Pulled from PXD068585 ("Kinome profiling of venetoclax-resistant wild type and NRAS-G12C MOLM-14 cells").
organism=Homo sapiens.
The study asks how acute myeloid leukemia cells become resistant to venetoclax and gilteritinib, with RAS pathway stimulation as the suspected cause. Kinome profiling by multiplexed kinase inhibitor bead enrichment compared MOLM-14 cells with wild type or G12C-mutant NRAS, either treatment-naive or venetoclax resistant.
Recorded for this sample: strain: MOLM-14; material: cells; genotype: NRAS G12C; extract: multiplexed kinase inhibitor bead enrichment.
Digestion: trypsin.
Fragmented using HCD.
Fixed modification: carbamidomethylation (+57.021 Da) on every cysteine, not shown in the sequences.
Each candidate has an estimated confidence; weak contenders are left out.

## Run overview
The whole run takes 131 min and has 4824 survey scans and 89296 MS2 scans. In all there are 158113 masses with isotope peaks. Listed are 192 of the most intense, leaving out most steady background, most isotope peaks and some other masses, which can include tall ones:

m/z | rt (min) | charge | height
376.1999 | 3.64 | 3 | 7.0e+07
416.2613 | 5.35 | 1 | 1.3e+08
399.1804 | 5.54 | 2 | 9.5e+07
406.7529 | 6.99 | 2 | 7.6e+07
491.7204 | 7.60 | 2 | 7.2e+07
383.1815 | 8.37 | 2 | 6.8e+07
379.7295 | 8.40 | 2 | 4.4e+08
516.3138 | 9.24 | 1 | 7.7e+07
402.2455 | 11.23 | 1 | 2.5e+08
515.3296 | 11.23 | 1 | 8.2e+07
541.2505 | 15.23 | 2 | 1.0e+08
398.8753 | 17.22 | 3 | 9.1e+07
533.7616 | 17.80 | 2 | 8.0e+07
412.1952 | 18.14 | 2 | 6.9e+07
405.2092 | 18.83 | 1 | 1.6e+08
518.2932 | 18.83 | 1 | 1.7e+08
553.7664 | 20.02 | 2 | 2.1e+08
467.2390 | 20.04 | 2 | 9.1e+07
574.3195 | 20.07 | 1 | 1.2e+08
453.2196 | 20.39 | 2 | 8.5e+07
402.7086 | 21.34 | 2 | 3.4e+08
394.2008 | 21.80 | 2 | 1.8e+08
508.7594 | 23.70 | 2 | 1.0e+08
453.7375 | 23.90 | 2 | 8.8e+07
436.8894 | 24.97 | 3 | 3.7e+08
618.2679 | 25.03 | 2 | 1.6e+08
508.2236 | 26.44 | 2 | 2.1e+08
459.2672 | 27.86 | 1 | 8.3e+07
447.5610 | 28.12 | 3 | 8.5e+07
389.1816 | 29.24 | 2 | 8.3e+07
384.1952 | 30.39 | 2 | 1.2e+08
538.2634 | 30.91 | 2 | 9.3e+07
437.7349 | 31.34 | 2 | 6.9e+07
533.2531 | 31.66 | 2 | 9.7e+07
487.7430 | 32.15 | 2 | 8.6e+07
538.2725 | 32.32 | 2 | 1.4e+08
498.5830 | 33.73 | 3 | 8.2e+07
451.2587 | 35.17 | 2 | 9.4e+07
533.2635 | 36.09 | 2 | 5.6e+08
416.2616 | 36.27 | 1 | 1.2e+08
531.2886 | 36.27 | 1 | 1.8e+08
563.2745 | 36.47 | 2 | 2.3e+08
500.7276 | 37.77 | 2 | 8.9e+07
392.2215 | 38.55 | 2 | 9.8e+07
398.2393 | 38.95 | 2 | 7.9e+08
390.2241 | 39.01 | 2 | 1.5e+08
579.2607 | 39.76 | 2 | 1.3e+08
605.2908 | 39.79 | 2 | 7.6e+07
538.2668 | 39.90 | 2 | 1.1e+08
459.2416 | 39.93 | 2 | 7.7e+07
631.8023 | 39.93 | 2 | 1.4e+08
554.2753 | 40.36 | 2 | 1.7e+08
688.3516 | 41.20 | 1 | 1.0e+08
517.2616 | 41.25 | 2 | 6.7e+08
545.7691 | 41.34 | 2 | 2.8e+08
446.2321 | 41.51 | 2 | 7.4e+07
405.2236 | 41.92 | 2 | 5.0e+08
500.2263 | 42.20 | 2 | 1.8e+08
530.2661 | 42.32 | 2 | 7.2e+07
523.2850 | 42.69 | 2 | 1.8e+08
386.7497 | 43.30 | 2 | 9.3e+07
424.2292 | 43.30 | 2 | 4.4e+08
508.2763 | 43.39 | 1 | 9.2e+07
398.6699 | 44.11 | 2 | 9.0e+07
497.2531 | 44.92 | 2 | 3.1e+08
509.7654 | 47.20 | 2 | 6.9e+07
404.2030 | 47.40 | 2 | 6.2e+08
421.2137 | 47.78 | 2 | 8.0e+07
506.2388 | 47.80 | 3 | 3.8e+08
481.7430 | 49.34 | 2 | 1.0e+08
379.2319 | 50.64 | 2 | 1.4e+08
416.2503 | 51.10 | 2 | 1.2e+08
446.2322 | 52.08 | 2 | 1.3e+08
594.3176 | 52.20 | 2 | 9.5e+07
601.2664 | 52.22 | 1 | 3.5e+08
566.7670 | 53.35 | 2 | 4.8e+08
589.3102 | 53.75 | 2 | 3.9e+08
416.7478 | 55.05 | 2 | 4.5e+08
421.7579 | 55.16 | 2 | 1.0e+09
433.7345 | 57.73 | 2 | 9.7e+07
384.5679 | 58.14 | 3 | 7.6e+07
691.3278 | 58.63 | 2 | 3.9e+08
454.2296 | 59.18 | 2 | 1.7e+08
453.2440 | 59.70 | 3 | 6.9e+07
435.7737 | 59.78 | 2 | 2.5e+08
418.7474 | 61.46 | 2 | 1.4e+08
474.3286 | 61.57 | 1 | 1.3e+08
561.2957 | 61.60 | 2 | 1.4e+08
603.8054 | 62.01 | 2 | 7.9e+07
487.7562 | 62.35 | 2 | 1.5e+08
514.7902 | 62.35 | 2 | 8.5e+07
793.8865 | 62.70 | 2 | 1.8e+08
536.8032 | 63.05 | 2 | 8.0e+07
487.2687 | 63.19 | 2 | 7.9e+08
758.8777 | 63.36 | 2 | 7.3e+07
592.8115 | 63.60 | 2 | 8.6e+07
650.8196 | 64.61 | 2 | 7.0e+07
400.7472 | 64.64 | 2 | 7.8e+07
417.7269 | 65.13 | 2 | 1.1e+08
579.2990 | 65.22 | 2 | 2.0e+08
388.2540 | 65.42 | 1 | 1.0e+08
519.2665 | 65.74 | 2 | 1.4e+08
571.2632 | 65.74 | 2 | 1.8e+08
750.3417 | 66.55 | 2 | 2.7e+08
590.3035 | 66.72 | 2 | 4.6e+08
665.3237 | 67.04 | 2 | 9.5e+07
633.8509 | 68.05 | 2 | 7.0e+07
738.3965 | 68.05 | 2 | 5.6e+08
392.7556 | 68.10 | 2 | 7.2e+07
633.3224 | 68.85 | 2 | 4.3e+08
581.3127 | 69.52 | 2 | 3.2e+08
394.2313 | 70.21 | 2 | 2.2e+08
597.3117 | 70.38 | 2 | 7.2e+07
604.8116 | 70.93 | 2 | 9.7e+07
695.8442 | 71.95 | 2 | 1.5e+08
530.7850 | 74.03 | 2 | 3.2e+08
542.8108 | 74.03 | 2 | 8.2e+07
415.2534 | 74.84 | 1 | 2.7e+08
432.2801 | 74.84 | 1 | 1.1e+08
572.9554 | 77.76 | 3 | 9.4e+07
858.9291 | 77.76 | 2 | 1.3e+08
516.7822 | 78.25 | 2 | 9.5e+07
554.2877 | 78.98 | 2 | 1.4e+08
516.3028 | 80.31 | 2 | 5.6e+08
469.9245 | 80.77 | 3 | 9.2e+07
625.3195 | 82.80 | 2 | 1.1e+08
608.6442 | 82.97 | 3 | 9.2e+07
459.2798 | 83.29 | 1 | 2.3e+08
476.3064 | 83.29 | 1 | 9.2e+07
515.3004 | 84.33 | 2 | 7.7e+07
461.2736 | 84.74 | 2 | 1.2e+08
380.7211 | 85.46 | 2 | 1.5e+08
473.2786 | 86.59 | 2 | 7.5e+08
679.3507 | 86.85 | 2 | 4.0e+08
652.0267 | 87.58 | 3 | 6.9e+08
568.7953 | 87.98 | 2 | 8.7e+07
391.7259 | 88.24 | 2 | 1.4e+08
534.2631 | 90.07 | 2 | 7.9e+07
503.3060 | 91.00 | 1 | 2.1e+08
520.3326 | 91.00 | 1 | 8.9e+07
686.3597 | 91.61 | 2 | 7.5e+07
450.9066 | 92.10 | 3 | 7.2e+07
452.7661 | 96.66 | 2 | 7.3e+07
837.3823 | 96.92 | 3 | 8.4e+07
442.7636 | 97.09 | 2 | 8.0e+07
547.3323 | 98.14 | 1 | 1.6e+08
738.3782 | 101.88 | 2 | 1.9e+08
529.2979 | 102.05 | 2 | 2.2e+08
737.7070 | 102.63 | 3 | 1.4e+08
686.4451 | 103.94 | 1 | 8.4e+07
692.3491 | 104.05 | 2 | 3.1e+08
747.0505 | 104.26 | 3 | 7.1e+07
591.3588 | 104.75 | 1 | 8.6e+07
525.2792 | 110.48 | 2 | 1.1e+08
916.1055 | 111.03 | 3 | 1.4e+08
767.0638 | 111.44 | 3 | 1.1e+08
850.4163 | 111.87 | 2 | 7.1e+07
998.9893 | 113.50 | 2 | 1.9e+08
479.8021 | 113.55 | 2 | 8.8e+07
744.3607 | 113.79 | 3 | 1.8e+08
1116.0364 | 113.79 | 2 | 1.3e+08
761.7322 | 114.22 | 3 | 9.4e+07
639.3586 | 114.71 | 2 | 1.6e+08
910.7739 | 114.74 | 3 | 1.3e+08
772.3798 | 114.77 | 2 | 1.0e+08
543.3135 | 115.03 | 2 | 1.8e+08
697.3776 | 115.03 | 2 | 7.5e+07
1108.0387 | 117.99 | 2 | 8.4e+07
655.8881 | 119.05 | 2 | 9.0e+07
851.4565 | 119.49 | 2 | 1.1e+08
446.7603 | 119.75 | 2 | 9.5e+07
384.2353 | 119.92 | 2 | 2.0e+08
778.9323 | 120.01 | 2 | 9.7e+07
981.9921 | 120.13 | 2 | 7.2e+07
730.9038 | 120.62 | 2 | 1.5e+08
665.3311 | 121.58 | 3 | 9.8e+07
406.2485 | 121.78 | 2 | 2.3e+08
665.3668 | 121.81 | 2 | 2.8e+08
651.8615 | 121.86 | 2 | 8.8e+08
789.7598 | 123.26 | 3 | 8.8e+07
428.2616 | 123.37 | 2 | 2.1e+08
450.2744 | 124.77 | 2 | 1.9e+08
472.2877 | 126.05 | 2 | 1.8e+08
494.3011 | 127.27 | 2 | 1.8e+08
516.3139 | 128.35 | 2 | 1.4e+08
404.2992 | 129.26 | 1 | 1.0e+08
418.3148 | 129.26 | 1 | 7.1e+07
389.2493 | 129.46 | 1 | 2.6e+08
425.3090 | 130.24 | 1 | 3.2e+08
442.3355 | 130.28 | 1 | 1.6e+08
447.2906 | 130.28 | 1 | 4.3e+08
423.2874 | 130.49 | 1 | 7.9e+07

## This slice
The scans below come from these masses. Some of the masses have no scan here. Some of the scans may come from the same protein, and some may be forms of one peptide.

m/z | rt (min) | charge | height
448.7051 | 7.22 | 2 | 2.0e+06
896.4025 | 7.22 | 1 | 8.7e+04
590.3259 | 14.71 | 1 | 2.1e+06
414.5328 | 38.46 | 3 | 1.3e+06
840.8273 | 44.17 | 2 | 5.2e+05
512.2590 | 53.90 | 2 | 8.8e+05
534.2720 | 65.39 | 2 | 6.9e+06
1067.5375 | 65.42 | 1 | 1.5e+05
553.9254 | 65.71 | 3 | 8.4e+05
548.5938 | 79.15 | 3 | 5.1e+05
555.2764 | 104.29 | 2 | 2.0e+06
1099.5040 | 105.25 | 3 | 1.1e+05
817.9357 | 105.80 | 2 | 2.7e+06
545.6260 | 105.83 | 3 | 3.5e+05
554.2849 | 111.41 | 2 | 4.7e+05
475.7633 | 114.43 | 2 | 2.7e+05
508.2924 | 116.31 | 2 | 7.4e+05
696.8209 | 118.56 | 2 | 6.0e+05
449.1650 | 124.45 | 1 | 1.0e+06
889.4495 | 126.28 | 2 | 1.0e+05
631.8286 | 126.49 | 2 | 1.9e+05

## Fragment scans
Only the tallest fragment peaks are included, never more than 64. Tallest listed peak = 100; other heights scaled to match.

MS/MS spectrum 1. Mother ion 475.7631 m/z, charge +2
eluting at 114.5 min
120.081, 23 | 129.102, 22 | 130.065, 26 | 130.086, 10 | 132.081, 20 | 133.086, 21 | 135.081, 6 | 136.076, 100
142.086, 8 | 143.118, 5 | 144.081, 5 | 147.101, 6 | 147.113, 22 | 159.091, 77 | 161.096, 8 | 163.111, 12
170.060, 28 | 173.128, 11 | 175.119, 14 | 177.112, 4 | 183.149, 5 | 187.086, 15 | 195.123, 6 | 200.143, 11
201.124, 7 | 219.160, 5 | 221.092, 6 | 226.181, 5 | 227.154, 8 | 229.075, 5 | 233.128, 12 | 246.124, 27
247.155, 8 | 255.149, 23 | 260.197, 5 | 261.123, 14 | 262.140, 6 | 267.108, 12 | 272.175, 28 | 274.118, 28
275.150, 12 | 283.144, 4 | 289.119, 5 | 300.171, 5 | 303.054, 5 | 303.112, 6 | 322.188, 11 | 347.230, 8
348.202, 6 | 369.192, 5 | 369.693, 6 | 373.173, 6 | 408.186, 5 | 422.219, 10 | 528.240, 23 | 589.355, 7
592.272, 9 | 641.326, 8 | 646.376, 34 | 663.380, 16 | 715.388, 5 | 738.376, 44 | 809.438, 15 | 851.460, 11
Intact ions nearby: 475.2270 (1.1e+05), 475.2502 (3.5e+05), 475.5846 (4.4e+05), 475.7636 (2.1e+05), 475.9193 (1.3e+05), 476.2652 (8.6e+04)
Candidate peptides:
#1 (+42.01)-VYGLESLK: 75%
#2 another sequence or form: 25%
Source protein: Insulin receptor (INSR, P06213), if the peptide is right
Ions assigned: 129.102 y1-H2O | 130.086 y1-NH3 | 136.076 Y immonium | 142.086 b1 | 147.113 y1 | 260.197 y2 | 347.230 y3 | 589.355 y5 | 646.376 y6 | 809.438 y7

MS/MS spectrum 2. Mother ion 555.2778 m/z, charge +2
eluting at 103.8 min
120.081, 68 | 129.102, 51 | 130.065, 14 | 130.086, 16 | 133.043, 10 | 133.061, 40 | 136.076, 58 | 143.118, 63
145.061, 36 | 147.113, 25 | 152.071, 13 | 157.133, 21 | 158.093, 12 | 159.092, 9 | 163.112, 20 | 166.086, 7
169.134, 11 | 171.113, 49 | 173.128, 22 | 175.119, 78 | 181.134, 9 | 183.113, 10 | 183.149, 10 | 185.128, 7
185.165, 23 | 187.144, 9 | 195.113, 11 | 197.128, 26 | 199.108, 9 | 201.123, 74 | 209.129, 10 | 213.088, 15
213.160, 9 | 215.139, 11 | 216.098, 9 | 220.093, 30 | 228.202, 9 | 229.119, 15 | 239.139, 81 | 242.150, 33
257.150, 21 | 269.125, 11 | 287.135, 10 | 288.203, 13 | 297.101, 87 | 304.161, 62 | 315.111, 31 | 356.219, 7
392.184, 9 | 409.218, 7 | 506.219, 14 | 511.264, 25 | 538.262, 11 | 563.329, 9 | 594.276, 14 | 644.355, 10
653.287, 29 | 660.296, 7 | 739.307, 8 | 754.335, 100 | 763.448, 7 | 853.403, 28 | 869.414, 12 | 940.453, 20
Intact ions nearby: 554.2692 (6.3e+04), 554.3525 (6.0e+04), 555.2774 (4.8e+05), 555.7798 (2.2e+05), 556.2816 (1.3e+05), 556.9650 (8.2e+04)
Candidate peptides:
#1 (+42.01)-TLVTFSDER: 90%
Source protein: Insulin receptor (INSR, P06213)
Ions assigned: 120.081 F immonium | 158.093 y1-NH3 | 175.119 y1 | 239.139 b2-H2O | 257.150 b2 | 287.135 y2-NH3 | 304.161 y2 | 356.219 b3 | 506.219 y4 | 653.287 y5 | 754.335 y6 | 853.403 y7

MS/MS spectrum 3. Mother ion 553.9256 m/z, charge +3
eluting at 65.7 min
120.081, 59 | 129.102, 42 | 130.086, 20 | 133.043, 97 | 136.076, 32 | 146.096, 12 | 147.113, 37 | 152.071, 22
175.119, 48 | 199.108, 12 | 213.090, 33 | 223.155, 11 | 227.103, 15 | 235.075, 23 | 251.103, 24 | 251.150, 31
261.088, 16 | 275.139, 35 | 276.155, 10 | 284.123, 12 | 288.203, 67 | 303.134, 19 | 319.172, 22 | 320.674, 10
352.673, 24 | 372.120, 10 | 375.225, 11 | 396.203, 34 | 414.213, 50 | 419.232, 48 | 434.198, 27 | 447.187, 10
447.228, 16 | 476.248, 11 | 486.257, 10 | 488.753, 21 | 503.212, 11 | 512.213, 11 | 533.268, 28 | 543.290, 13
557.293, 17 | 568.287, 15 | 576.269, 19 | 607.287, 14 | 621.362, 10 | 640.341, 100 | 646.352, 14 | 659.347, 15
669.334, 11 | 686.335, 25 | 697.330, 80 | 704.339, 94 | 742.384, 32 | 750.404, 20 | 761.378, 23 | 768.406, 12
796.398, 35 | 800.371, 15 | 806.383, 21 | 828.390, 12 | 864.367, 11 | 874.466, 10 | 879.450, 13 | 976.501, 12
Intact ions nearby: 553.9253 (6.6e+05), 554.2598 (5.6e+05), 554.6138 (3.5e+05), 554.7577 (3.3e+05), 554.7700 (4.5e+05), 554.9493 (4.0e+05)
Candidate peptides:
#1 HLYPGEVCPGM(+15.99)DIR: 99%
Source protein: Insulin receptor (INSR, P06213)
Ions assigned: 133.043 C(cam) immonium | 136.076 Y immonium | 175.119 y1 | 223.155 a2 | 251.150 b2 | 284.123 internal-PGE | 288.203 y2 | 320.674 y6-CH4SO^2+ | 352.673 y6^2+ | 396.203 b3-H2O | 414.213 b3 | 447.187 internal-YPGE | 543.290 y5-CH4SO | 568.287 b5 | 607.287 y5 | 640.341 y6-CH4SO | 669.334 a6 | 686.335 y6-H2O | 697.330 b6 | 704.339 y6 | 768.406 a7 | 796.398 b7 | 800.371 y7-CH4SO | 864.367 y7

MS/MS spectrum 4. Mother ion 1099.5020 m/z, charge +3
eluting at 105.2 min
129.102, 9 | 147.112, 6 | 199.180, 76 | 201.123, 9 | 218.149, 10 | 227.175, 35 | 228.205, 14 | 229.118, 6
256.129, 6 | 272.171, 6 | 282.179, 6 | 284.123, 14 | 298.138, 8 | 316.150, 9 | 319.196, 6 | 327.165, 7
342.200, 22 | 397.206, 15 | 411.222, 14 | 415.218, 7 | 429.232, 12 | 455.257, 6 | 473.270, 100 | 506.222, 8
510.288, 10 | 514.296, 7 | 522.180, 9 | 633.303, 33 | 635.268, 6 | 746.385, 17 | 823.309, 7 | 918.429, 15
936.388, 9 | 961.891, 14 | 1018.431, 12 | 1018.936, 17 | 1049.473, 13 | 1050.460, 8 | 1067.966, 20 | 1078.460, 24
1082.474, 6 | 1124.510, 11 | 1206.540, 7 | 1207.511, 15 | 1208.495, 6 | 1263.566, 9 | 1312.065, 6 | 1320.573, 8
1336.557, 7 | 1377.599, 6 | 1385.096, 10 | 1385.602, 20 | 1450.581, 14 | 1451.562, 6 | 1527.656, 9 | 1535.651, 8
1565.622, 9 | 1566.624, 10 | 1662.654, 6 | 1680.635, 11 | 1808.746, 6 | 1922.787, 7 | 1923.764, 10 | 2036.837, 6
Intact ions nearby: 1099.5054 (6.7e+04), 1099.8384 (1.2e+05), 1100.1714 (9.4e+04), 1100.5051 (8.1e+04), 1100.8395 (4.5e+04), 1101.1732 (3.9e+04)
Candidate peptides:
#1 ILDSVEDNYIVLNKDDNEECGDICPGTAK: 99%
Source protein: Insulin receptor (INSR, P06213)
Ions assigned: 129.102 y1-H2O | 147.112 y1 | 199.180 a2 | 201.123 y2-NH3 | 218.149 y2 | 227.175 b2 | 229.118 internal-LD | 256.129 internal-PGT | 298.138 internal-LDS-H2O | 316.150 internal-LDS | 319.196 y3 | 327.165 internal-PGTA | 342.200 b3 | 411.222 b4-H2O | 415.218 internal-LDSV | 429.232 b4 | 455.257 y5-H2O | 473.270 y5 | 506.222 internal-DNYI | 510.288 b5-H2O | 522.180 internal-EDNY | 633.303 y6 | 746.385 y7 | 918.429 y9 | 961.891 y17^2+ | 1018.431 y18^2+ | 1018.936 y18^2+ 13C | 1049.473 b9 | 1067.966 y19^2+ | 1078.460 y10 | 1124.510 y20^2+ | 1207.511 y11 | 1312.065 y23-NH3^2+ | 1320.573 y23^2+ | 1336.557 y12 | 1385.096 y24^2+ | 1385.602 y24^2+ 13C | 1450.581 y13 | 1535.651 y27^2+ | 1565.622 y14 | 1566.624 y14 13C | 1680.635 y15 | 1808.746 y16 | 1922.787 y17

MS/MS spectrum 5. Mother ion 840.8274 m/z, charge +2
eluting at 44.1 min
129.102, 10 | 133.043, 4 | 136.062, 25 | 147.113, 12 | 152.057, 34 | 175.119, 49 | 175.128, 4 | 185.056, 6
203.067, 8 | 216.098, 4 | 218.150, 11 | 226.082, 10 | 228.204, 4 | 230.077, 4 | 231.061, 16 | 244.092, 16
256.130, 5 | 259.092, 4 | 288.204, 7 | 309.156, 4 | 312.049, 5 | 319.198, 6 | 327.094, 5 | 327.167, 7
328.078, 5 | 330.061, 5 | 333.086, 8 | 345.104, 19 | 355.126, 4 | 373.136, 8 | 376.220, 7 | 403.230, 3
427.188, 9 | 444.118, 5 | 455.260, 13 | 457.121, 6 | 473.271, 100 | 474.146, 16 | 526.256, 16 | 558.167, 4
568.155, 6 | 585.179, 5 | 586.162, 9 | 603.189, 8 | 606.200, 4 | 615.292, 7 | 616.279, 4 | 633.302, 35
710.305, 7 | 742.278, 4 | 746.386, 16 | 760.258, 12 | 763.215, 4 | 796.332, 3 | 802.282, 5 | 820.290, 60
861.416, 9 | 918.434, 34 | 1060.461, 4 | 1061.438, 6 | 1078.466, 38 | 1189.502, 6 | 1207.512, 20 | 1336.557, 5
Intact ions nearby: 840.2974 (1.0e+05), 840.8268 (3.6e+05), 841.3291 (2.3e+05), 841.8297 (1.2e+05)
Relative to scan 4, this peptide measures about 1615.84 Da lighter. Recurring here: that scan's y3, y5, y6, y7, y9, y10, y11 and y12.
Candidate peptides:
#1 DDNEECGDICPGTAK: 99%
Source protein: Insulin receptor (INSR, P06213)
Ions assigned: 129.102 y1-H2O | 133.043 C(cam) immonium | 147.113 y1 | 203.067 a2 | 216.098 internal-NE-CO | 218.150 y2 | 226.082 internal-NE-H2O | 230.077 internal-DN | 231.061 b2 | 244.092 internal-NE | 256.130 internal-PGT | 259.092 internal-EE | 319.198 y3 | 327.094 b3-H2O | 327.167 internal-PGTA | 328.078 b3-NH3 | 333.086 internal-CGD | 345.104 b3 | 355.126 internal-NEE-H2O | 373.136 internal-NEE | 376.220 y4 | 455.260 y5-H2O | 457.121 b4-NH3 | 473.271 y5 | 474.146 b4 | 585.179 b5-H2O | 586.162 b5-NH3 | 603.189 b5 | 615.292 y6-H2O | 616.279 y6-NH3 | 633.302 y6 | 746.386 y7 | 763.215 b6 | 861.416 y8 | 918.434 y9 | 1060.461 y10-H2O | 1061.438 y10-NH3 | 1078.466 y10 | 1189.502 y11-H2O | 1207.512 y11 | 1336.557 y12

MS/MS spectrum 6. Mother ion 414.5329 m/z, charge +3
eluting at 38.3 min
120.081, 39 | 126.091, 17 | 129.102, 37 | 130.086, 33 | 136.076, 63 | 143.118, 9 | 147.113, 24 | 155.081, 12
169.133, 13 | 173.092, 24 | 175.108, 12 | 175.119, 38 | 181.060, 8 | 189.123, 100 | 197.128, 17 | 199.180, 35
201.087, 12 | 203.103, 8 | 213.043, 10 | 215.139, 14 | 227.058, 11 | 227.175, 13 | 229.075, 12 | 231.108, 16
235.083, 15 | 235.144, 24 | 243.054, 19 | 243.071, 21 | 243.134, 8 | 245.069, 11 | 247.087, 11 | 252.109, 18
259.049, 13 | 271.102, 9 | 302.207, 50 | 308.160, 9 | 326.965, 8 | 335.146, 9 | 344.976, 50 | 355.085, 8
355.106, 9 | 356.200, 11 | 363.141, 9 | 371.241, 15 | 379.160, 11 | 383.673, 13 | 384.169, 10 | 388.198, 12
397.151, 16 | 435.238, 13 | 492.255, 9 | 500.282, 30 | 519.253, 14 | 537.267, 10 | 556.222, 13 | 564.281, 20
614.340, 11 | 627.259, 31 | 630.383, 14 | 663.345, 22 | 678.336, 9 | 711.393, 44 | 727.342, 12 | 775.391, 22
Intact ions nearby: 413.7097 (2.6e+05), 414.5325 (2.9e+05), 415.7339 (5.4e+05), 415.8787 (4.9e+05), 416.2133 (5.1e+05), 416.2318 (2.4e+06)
Candidate peptides:
#1 SQNHPGWLM(+15.99)R: 90%
Source protein: Insulin receptor (INSR, P06213)
Ions assigned: 175.119 y1 | 356.200 y6-CH4SO^2+ | 371.241 y3-CH4SO | 388.198 y6^2+ | 435.238 y3 | 614.340 y5-CH4SO | 678.336 y5 | 711.393 y6-CH4SO | 775.391 y6

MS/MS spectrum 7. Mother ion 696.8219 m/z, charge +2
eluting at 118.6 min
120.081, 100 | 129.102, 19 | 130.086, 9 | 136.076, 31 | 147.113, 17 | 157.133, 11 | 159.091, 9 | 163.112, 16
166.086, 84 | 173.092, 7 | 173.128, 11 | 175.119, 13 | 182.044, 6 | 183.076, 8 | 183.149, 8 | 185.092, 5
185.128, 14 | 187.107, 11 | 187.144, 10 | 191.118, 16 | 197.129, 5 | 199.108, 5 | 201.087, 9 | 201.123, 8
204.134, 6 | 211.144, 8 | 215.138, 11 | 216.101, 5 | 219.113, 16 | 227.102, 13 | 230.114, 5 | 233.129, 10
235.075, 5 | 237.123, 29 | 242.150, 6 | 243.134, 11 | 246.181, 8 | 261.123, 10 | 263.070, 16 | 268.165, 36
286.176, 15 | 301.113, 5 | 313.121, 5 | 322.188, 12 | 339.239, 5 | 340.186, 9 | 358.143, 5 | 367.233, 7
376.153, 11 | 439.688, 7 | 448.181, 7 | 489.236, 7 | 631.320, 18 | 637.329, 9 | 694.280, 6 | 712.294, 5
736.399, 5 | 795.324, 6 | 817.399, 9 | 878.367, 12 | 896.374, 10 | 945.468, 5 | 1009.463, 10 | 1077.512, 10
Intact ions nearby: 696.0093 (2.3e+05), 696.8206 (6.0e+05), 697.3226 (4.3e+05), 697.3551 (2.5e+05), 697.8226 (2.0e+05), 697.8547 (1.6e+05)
Candidate peptides:
#1 WEPYWPPDFR: 98%
Source protein: Insulin receptor (INSR, P06213)
Ions assigned: 120.081 F immonium | 136.076 Y immonium | 159.091 W immonium | 175.119 y1 | 322.188 y2 | 631.320 y5 | 817.399 y6 | 1077.512 y8

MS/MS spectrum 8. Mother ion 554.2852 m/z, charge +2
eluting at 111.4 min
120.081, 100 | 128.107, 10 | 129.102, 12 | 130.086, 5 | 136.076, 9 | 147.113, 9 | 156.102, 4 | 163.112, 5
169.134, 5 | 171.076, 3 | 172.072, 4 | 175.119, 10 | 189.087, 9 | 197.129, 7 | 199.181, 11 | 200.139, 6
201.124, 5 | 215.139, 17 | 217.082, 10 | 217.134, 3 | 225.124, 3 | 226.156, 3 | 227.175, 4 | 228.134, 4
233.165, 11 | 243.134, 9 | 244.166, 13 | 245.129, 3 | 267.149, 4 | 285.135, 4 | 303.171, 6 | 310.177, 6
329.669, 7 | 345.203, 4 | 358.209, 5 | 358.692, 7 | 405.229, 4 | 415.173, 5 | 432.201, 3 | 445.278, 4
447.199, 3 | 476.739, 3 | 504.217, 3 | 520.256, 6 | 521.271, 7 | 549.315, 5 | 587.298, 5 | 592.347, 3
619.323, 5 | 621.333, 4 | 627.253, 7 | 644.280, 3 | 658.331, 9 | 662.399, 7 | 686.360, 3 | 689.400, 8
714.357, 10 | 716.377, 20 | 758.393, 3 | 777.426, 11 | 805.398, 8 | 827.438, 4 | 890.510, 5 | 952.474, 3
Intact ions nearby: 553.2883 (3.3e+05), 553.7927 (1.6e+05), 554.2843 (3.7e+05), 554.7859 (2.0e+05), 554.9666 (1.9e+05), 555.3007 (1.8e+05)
Candidate peptides:
#1 (+42.01)-LFFHYNPK: 90%
Source protein: Insulin receptor (INSR, P06213)
Ions assigned: 120.081 F immonium | 128.107 a1 | 129.102 y1-H2O | 130.086 y1-NH3 | 136.076 Y immonium | 147.113 y1 | 156.102 b1 | 226.156 y2-H2O | 244.166 y2 | 285.135 internal-FH | 303.171 b2 | 329.669 y5^2+ | 358.209 y3 | 415.173 internal-HYN | 432.201 internal-FFH | 476.739 y7^2+ | 521.271 y4 | 587.298 b4 | 658.331 y5 | 805.398 y6 | 952.474 y7

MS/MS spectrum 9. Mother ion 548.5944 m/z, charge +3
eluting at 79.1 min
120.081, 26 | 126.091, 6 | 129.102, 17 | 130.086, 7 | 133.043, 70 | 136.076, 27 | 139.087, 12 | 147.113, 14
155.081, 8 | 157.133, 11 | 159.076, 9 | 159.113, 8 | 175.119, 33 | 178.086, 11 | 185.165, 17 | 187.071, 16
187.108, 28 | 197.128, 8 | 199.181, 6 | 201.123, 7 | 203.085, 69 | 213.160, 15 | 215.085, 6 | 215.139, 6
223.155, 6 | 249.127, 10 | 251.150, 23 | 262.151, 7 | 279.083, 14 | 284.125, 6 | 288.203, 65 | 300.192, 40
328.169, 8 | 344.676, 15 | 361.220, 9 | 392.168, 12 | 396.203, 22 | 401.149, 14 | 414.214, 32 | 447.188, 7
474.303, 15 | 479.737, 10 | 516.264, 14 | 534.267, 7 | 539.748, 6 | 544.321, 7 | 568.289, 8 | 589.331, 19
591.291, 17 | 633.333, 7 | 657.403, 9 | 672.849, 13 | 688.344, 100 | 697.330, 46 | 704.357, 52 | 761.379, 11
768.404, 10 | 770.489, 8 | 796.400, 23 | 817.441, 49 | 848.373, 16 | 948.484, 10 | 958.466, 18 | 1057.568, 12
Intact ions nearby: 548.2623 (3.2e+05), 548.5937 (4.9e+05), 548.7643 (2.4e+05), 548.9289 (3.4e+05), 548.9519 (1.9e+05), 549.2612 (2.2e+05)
Compared with scan 3, the neutral mass is about 15.99 Da lighter. Recurring here: that scan's b2, b3, b5, b6, b7, y1 and y2. Moved by the same mass, divided by the ion's charge: that scan's y5 to 591.291, y6 to 688.344, y6^2+ to 344.676, y7 to 848.373.
Candidate peptides:
#1 HLYPGEVCPGMDIR: 99%
Source protein: Insulin receptor (INSR, P06213)
Ions assigned: 133.043 C(cam) immonium | 136.076 Y immonium | 175.119 y1 | 223.155 a2 | 251.150 b2 | 284.125 internal-PGE | 288.203 y2 | 344.676 y6^2+ | 396.203 b3-H2O | 401.149 internal-PGMD | 414.214 b3 | 447.188 internal-YPGE | 516.264 y4-H2O | 534.267 y4 | 568.289 b5 | 591.291 y5 | 688.344 y6 | 697.330 b6 | 768.404 a7 | 796.400 b7 | 848.373 y7

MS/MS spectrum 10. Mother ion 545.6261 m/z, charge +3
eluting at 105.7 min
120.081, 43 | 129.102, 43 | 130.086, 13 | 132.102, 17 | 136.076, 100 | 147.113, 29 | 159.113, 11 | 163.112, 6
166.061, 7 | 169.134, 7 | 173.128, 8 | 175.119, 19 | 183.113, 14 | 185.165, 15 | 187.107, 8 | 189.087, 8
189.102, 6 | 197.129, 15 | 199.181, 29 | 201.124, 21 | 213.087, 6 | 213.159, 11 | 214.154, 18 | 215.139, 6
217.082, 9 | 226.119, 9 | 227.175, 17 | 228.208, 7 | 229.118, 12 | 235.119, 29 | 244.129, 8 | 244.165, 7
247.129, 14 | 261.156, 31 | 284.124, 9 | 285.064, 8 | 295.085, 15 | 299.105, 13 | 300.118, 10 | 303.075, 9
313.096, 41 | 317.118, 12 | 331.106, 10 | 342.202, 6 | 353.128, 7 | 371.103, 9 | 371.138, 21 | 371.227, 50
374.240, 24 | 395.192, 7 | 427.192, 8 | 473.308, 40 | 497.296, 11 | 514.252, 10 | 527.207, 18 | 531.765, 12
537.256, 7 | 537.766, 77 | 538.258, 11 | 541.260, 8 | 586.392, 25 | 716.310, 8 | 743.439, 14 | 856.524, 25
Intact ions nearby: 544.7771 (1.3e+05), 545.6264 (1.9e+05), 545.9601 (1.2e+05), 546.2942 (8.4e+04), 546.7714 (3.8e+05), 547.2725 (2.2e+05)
Against scan 4, the neutral mass is about 1661.63 Da lighter. Shared peaks include scan 4's b2, b3 and y1. Shifted by that mass: scan 4's y17 to 261.156 (y2 here).
Candidate peptides:
#1 ILDSVEDNYIVLNK: 99%
Source protein: Insulin receptor (INSR, P06213)
Ions assigned: 129.102 y1-H2O | 130.086 y1-NH3 | 136.076 Y immonium | 147.113 y1 | 199.181 a2 | 227.175 b2 | 244.129 y2-NH3 | 261.156 y2 | 342.202 b3 | 374.240 y3 | 473.308 y4 | 586.392 y5

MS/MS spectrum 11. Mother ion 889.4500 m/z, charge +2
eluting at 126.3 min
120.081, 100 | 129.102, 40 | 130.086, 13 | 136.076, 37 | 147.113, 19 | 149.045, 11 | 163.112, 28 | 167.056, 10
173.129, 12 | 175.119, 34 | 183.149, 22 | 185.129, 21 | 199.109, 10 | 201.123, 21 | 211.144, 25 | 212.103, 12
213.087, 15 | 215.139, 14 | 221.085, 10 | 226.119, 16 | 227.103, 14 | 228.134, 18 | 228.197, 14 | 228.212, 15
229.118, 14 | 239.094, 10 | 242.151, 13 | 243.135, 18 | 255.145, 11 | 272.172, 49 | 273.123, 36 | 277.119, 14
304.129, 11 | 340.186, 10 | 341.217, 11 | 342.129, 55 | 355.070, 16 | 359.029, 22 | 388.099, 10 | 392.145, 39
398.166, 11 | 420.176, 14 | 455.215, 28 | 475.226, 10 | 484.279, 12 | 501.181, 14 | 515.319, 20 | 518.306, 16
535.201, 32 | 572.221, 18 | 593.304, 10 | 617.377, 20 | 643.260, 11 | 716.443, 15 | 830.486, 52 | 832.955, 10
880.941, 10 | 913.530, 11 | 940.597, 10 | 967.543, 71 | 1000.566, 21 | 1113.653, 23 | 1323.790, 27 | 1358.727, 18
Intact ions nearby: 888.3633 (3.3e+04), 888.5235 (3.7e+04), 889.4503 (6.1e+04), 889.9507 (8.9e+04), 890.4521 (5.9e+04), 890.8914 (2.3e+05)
Candidate peptides:
#1 (+42.01)-TFEDYLHNVVFVPR: 90%
Source protein: Insulin receptor (INSR, P06213)
Ions assigned: 120.081 F immonium | 136.076 Y immonium | 175.119 y1 | 255.145 y2-NH3 | 272.172 y2 | 273.123 b2-H2O | 392.145 internal-FED | 420.176 b3 | 484.279 y8^2+ | 518.306 y4 | 535.201 b4 | 617.377 y5 | 716.443 y6 | 830.486 y7 | 880.941 parent-NH3^2+ | 967.543 y8 | 1358.727 y11

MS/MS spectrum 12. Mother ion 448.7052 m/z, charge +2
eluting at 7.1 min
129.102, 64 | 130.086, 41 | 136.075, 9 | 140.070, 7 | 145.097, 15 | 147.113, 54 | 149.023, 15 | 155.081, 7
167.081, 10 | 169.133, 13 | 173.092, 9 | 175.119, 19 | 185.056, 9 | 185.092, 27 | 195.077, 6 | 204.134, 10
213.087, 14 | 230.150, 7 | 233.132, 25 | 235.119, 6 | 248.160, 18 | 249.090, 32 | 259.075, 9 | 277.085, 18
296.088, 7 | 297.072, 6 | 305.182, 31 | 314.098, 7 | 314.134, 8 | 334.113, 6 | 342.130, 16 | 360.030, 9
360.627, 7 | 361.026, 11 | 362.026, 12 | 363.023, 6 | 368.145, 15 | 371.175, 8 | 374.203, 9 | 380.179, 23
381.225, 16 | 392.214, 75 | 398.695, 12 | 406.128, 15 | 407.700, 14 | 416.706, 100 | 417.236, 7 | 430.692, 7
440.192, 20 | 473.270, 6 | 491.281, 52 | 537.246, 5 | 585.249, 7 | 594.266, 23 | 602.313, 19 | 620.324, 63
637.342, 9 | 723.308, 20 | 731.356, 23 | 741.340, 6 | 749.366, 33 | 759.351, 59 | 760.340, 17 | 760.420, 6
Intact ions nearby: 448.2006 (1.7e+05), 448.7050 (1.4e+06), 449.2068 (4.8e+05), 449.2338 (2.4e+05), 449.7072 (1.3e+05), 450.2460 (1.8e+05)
Candidate peptides:
#1 M(+15.99)EEVSGTK: 99%
Source protein: Insulin receptor (INSR, P06213)
Ions assigned: 129.102 y1-H2O | 130.086 y1-NH3 | 147.113 y1 | 213.087 b2-CH4SO | 230.150 y2-H2O | 248.160 y2 | 249.090 a2 | 259.075 b2-H2O | 277.085 b2 | 305.182 y3 | 342.130 b3-CH4SO | 374.203 y4-H2O | 392.214 y4 | 406.128 b3 | 416.706 parent-CH4SO^2+ | 440.192 parent-NH3^2+ | 473.270 y5-H2O | 491.281 y5 | 585.249 b6-CH4SO | 602.313 y6-H2O | 620.324 y6 | 731.356 y7-H2O | 749.366 y7

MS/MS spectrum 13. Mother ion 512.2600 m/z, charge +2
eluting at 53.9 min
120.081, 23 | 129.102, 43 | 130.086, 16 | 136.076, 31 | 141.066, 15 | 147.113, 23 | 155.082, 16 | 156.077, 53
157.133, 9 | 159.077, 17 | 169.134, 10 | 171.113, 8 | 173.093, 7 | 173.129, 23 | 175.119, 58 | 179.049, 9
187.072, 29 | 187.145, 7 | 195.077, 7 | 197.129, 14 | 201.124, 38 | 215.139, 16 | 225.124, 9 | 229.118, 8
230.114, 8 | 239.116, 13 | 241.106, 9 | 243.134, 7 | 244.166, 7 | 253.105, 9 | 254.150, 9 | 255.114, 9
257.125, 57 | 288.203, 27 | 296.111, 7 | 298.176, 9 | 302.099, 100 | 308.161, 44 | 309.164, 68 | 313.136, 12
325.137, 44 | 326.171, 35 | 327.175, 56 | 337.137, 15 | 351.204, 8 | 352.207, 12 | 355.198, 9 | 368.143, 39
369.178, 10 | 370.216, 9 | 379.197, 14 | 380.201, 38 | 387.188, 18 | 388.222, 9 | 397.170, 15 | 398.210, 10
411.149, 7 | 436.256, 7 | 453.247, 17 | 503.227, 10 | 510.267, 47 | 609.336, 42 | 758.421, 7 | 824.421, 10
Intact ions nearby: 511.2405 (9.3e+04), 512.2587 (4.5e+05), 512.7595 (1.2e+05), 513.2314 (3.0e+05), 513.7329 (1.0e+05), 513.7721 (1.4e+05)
Candidate peptides:
#1 ADDIVGPVTH: 99%
Source protein: Insulin receptor (INSR, P06213)
Ions assigned: 156.077 y1 | 159.077 a2 | 187.072 b2 | 239.116 y2-H2O | 254.150 internal-VGP | 257.125 y2 | 298.176 internal-PVT | 302.099 b3 | 355.198 internal-GPVT | 397.170 b4-H2O | 453.247 y4 | 510.267 y5 | 609.336 y6

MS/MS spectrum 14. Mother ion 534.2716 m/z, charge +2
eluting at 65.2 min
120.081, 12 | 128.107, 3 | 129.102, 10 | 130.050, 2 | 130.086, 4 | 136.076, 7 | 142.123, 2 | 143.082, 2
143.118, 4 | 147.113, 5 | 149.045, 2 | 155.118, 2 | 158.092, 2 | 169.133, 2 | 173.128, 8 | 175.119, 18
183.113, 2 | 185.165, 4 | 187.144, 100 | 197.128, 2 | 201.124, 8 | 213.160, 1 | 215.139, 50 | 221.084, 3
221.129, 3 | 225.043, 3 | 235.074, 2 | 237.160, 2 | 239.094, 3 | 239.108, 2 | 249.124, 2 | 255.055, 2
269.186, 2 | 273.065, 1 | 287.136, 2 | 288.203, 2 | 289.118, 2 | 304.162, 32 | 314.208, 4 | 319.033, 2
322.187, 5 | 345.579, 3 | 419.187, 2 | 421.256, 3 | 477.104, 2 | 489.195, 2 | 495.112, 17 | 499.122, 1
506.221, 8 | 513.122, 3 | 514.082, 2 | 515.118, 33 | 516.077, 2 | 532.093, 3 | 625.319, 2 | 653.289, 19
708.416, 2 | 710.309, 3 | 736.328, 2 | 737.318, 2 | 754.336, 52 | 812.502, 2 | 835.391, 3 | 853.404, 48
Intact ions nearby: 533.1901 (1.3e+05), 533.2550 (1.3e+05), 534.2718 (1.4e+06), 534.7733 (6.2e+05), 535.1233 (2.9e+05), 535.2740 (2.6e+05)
Against scan 2, the neutral mass is about 42.01 Da lighter. Shared peaks include that scan's y1, y2, y4, y5, y6 and y7. Shifted by that mass: that scan's b2 to 215.139, b3 to 314.208.
Candidate peptides:
#1 TLVTFSDER: 99%
Source protein: Insulin receptor (INSR, P06213)
Ions assigned: 120.081 F immonium | 158.092 y1-NH3 | 173.128 internal-VT-CO | 175.119 y1 | 183.113 internal-VT-H2O | 185.165 internal-LV-CO | 187.144 a2 | 197.128 b2-H2O | 201.124 internal-VT | 213.160 internal-LV | 215.139 b2 | 221.129 internal-TF-CO | 249.124 internal-TF | 287.136 y2-NH3 | 304.162 y2 | 314.208 b3 | 419.187 y3 | 489.195 y4-NH3 | 506.221 y4 | 653.289 y5 | 736.328 y6-H2O | 754.336 y6 | 835.391 y7-H2O | 853.404 y7

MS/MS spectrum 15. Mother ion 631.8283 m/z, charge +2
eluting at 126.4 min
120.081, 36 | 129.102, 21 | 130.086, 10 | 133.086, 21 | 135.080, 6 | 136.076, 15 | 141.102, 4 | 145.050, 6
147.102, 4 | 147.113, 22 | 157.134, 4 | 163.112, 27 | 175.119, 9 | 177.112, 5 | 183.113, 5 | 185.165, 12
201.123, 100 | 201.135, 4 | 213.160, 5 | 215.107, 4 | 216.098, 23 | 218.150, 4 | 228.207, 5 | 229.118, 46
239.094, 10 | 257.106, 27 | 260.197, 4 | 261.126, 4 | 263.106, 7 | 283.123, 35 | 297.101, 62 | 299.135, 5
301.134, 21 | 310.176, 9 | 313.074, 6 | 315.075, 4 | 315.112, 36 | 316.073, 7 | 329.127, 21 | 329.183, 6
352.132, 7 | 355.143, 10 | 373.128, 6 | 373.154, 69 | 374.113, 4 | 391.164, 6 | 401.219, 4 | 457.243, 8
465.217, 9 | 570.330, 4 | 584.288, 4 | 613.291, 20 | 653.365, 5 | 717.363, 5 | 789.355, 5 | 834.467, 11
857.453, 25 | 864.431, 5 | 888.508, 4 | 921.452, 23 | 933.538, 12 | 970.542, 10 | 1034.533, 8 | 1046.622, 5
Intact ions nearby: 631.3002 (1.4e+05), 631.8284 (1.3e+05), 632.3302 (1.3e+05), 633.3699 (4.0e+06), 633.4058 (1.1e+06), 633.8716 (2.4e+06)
Candidate peptides:
#1 DLLGFM(+15.99)LFYK: 99%
Source protein: Insulin receptor (INSR, P06213)
Ions assigned: 120.081 F immonium | 129.102 y1-H2O | 130.086 y1-NH3 | 136.076 Y immonium | 147.113 y1 | 201.123 a2 | 229.118 b2 | 310.176 y2 | 352.132 internal-GFM(+15.99) | 457.243 y3 | 465.217 internal-LGFM(+15.99) | 570.330 y4 | 653.365 y5-CH4SO | 717.363 y5 | 857.453 y7-CH4SO | 864.431 y6 | 921.452 y7 | 970.542 y8-CH4SO | 1034.533 y8

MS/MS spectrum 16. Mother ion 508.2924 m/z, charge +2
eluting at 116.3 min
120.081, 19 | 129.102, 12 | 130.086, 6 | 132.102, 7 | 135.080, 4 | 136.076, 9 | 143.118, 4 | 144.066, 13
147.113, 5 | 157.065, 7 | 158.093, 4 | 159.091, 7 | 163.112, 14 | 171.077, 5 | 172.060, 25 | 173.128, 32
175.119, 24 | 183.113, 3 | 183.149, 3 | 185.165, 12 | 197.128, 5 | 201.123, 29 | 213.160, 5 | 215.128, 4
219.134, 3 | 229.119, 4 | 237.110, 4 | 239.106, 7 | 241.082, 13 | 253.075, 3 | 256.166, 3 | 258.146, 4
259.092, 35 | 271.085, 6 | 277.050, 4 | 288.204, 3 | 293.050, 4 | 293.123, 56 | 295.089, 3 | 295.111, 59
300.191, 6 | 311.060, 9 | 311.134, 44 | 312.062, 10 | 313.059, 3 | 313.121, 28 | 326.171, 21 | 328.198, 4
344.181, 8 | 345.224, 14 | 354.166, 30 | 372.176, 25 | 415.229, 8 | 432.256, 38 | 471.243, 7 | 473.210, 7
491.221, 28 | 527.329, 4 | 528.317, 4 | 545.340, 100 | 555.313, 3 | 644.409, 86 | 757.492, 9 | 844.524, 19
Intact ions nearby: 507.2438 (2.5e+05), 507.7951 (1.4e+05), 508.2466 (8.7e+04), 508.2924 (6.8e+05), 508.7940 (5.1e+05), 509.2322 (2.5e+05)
Candidate peptides:
#1 (+42.01)-ESLVISGLR: 90%
Source protein: Insulin receptor (INSR, P06213)
Ions assigned: 144.066 a1 | 158.093 y1-NH3 | 172.060 b1 | 173.128 internal-SL-CO | 175.119 y1 | 183.113 internal-SL-H2O | 185.165 internal-LV-CO | 201.123 internal-SL | 213.160 internal-LV | 241.082 b2-H2O | 258.146 internal-ISG | 259.092 b2 | 288.204 y2 | 300.191 internal-SLV | 328.198 y3-NH3 | 344.181 a3 | 345.224 y3 | 354.166 b3-H2O | 372.176 b3 | 415.229 y4-NH3 | 432.256 y4 | 471.243 b4 | 527.329 y5-H2O | 528.317 y5-NH3 | 545.340 y5 | 644.409 y6 | 757.492 y7 | 844.524 y8

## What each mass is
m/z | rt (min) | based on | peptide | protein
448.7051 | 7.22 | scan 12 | M(+15.99)EEVSGTK | INSR
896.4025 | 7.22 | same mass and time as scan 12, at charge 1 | M(+15.99)EEVSGTK | INSR
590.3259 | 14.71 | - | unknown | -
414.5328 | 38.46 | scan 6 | SQNHPGWLM(+15.99)R | INSR
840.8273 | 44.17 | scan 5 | DDNEECGDICPGTAK | INSR
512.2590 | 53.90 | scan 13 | ADDIVGPVTH | INSR
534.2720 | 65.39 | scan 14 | TLVTFSDER | INSR
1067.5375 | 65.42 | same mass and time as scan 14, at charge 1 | TLVTFSDER | INSR
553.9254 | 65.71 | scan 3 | HLYPGEVCPGM(+15.99)DIR | INSR
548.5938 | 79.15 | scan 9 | HLYPGEVCPGMDIR | INSR
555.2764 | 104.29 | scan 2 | (+42.01)-TLVTFSDER | INSR
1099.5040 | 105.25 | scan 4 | ILDSVEDNYIVLNKDDNEECGDICPGTAK | INSR
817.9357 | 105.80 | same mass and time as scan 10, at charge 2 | ILDSVEDNYIVLNK | INSR
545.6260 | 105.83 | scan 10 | ILDSVEDNYIVLNK | INSR
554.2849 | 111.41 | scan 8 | (+42.01)-LFFHYNPK | INSR
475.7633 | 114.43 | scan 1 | (+42.01)-VYGLESLK (uncertain) | INSR, if the peptide is right
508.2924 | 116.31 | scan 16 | (+42.01)-ESLVISGLR | INSR
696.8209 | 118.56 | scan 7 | WEPYWPPDFR | INSR
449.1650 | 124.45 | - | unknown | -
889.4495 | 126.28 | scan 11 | (+42.01)-TFEDYLHNVVFVPR | INSR
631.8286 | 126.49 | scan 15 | DLLGFM(+15.99)LFYK | INSR

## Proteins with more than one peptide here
- Scans 2, 3, 4, 5, 6, 7, 8, 9, 10, 11, 12, 13, 14, 15 and 16: 13 peptides of Insulin receptor (INSR, P06213). These scans cover residues 28-41, 163-191, 453-460, 469-476, 516-535, 572-581, 595-603, 731-744, 805-813 and 850-859 of its 1382 residues. Scan 1 may belong here too.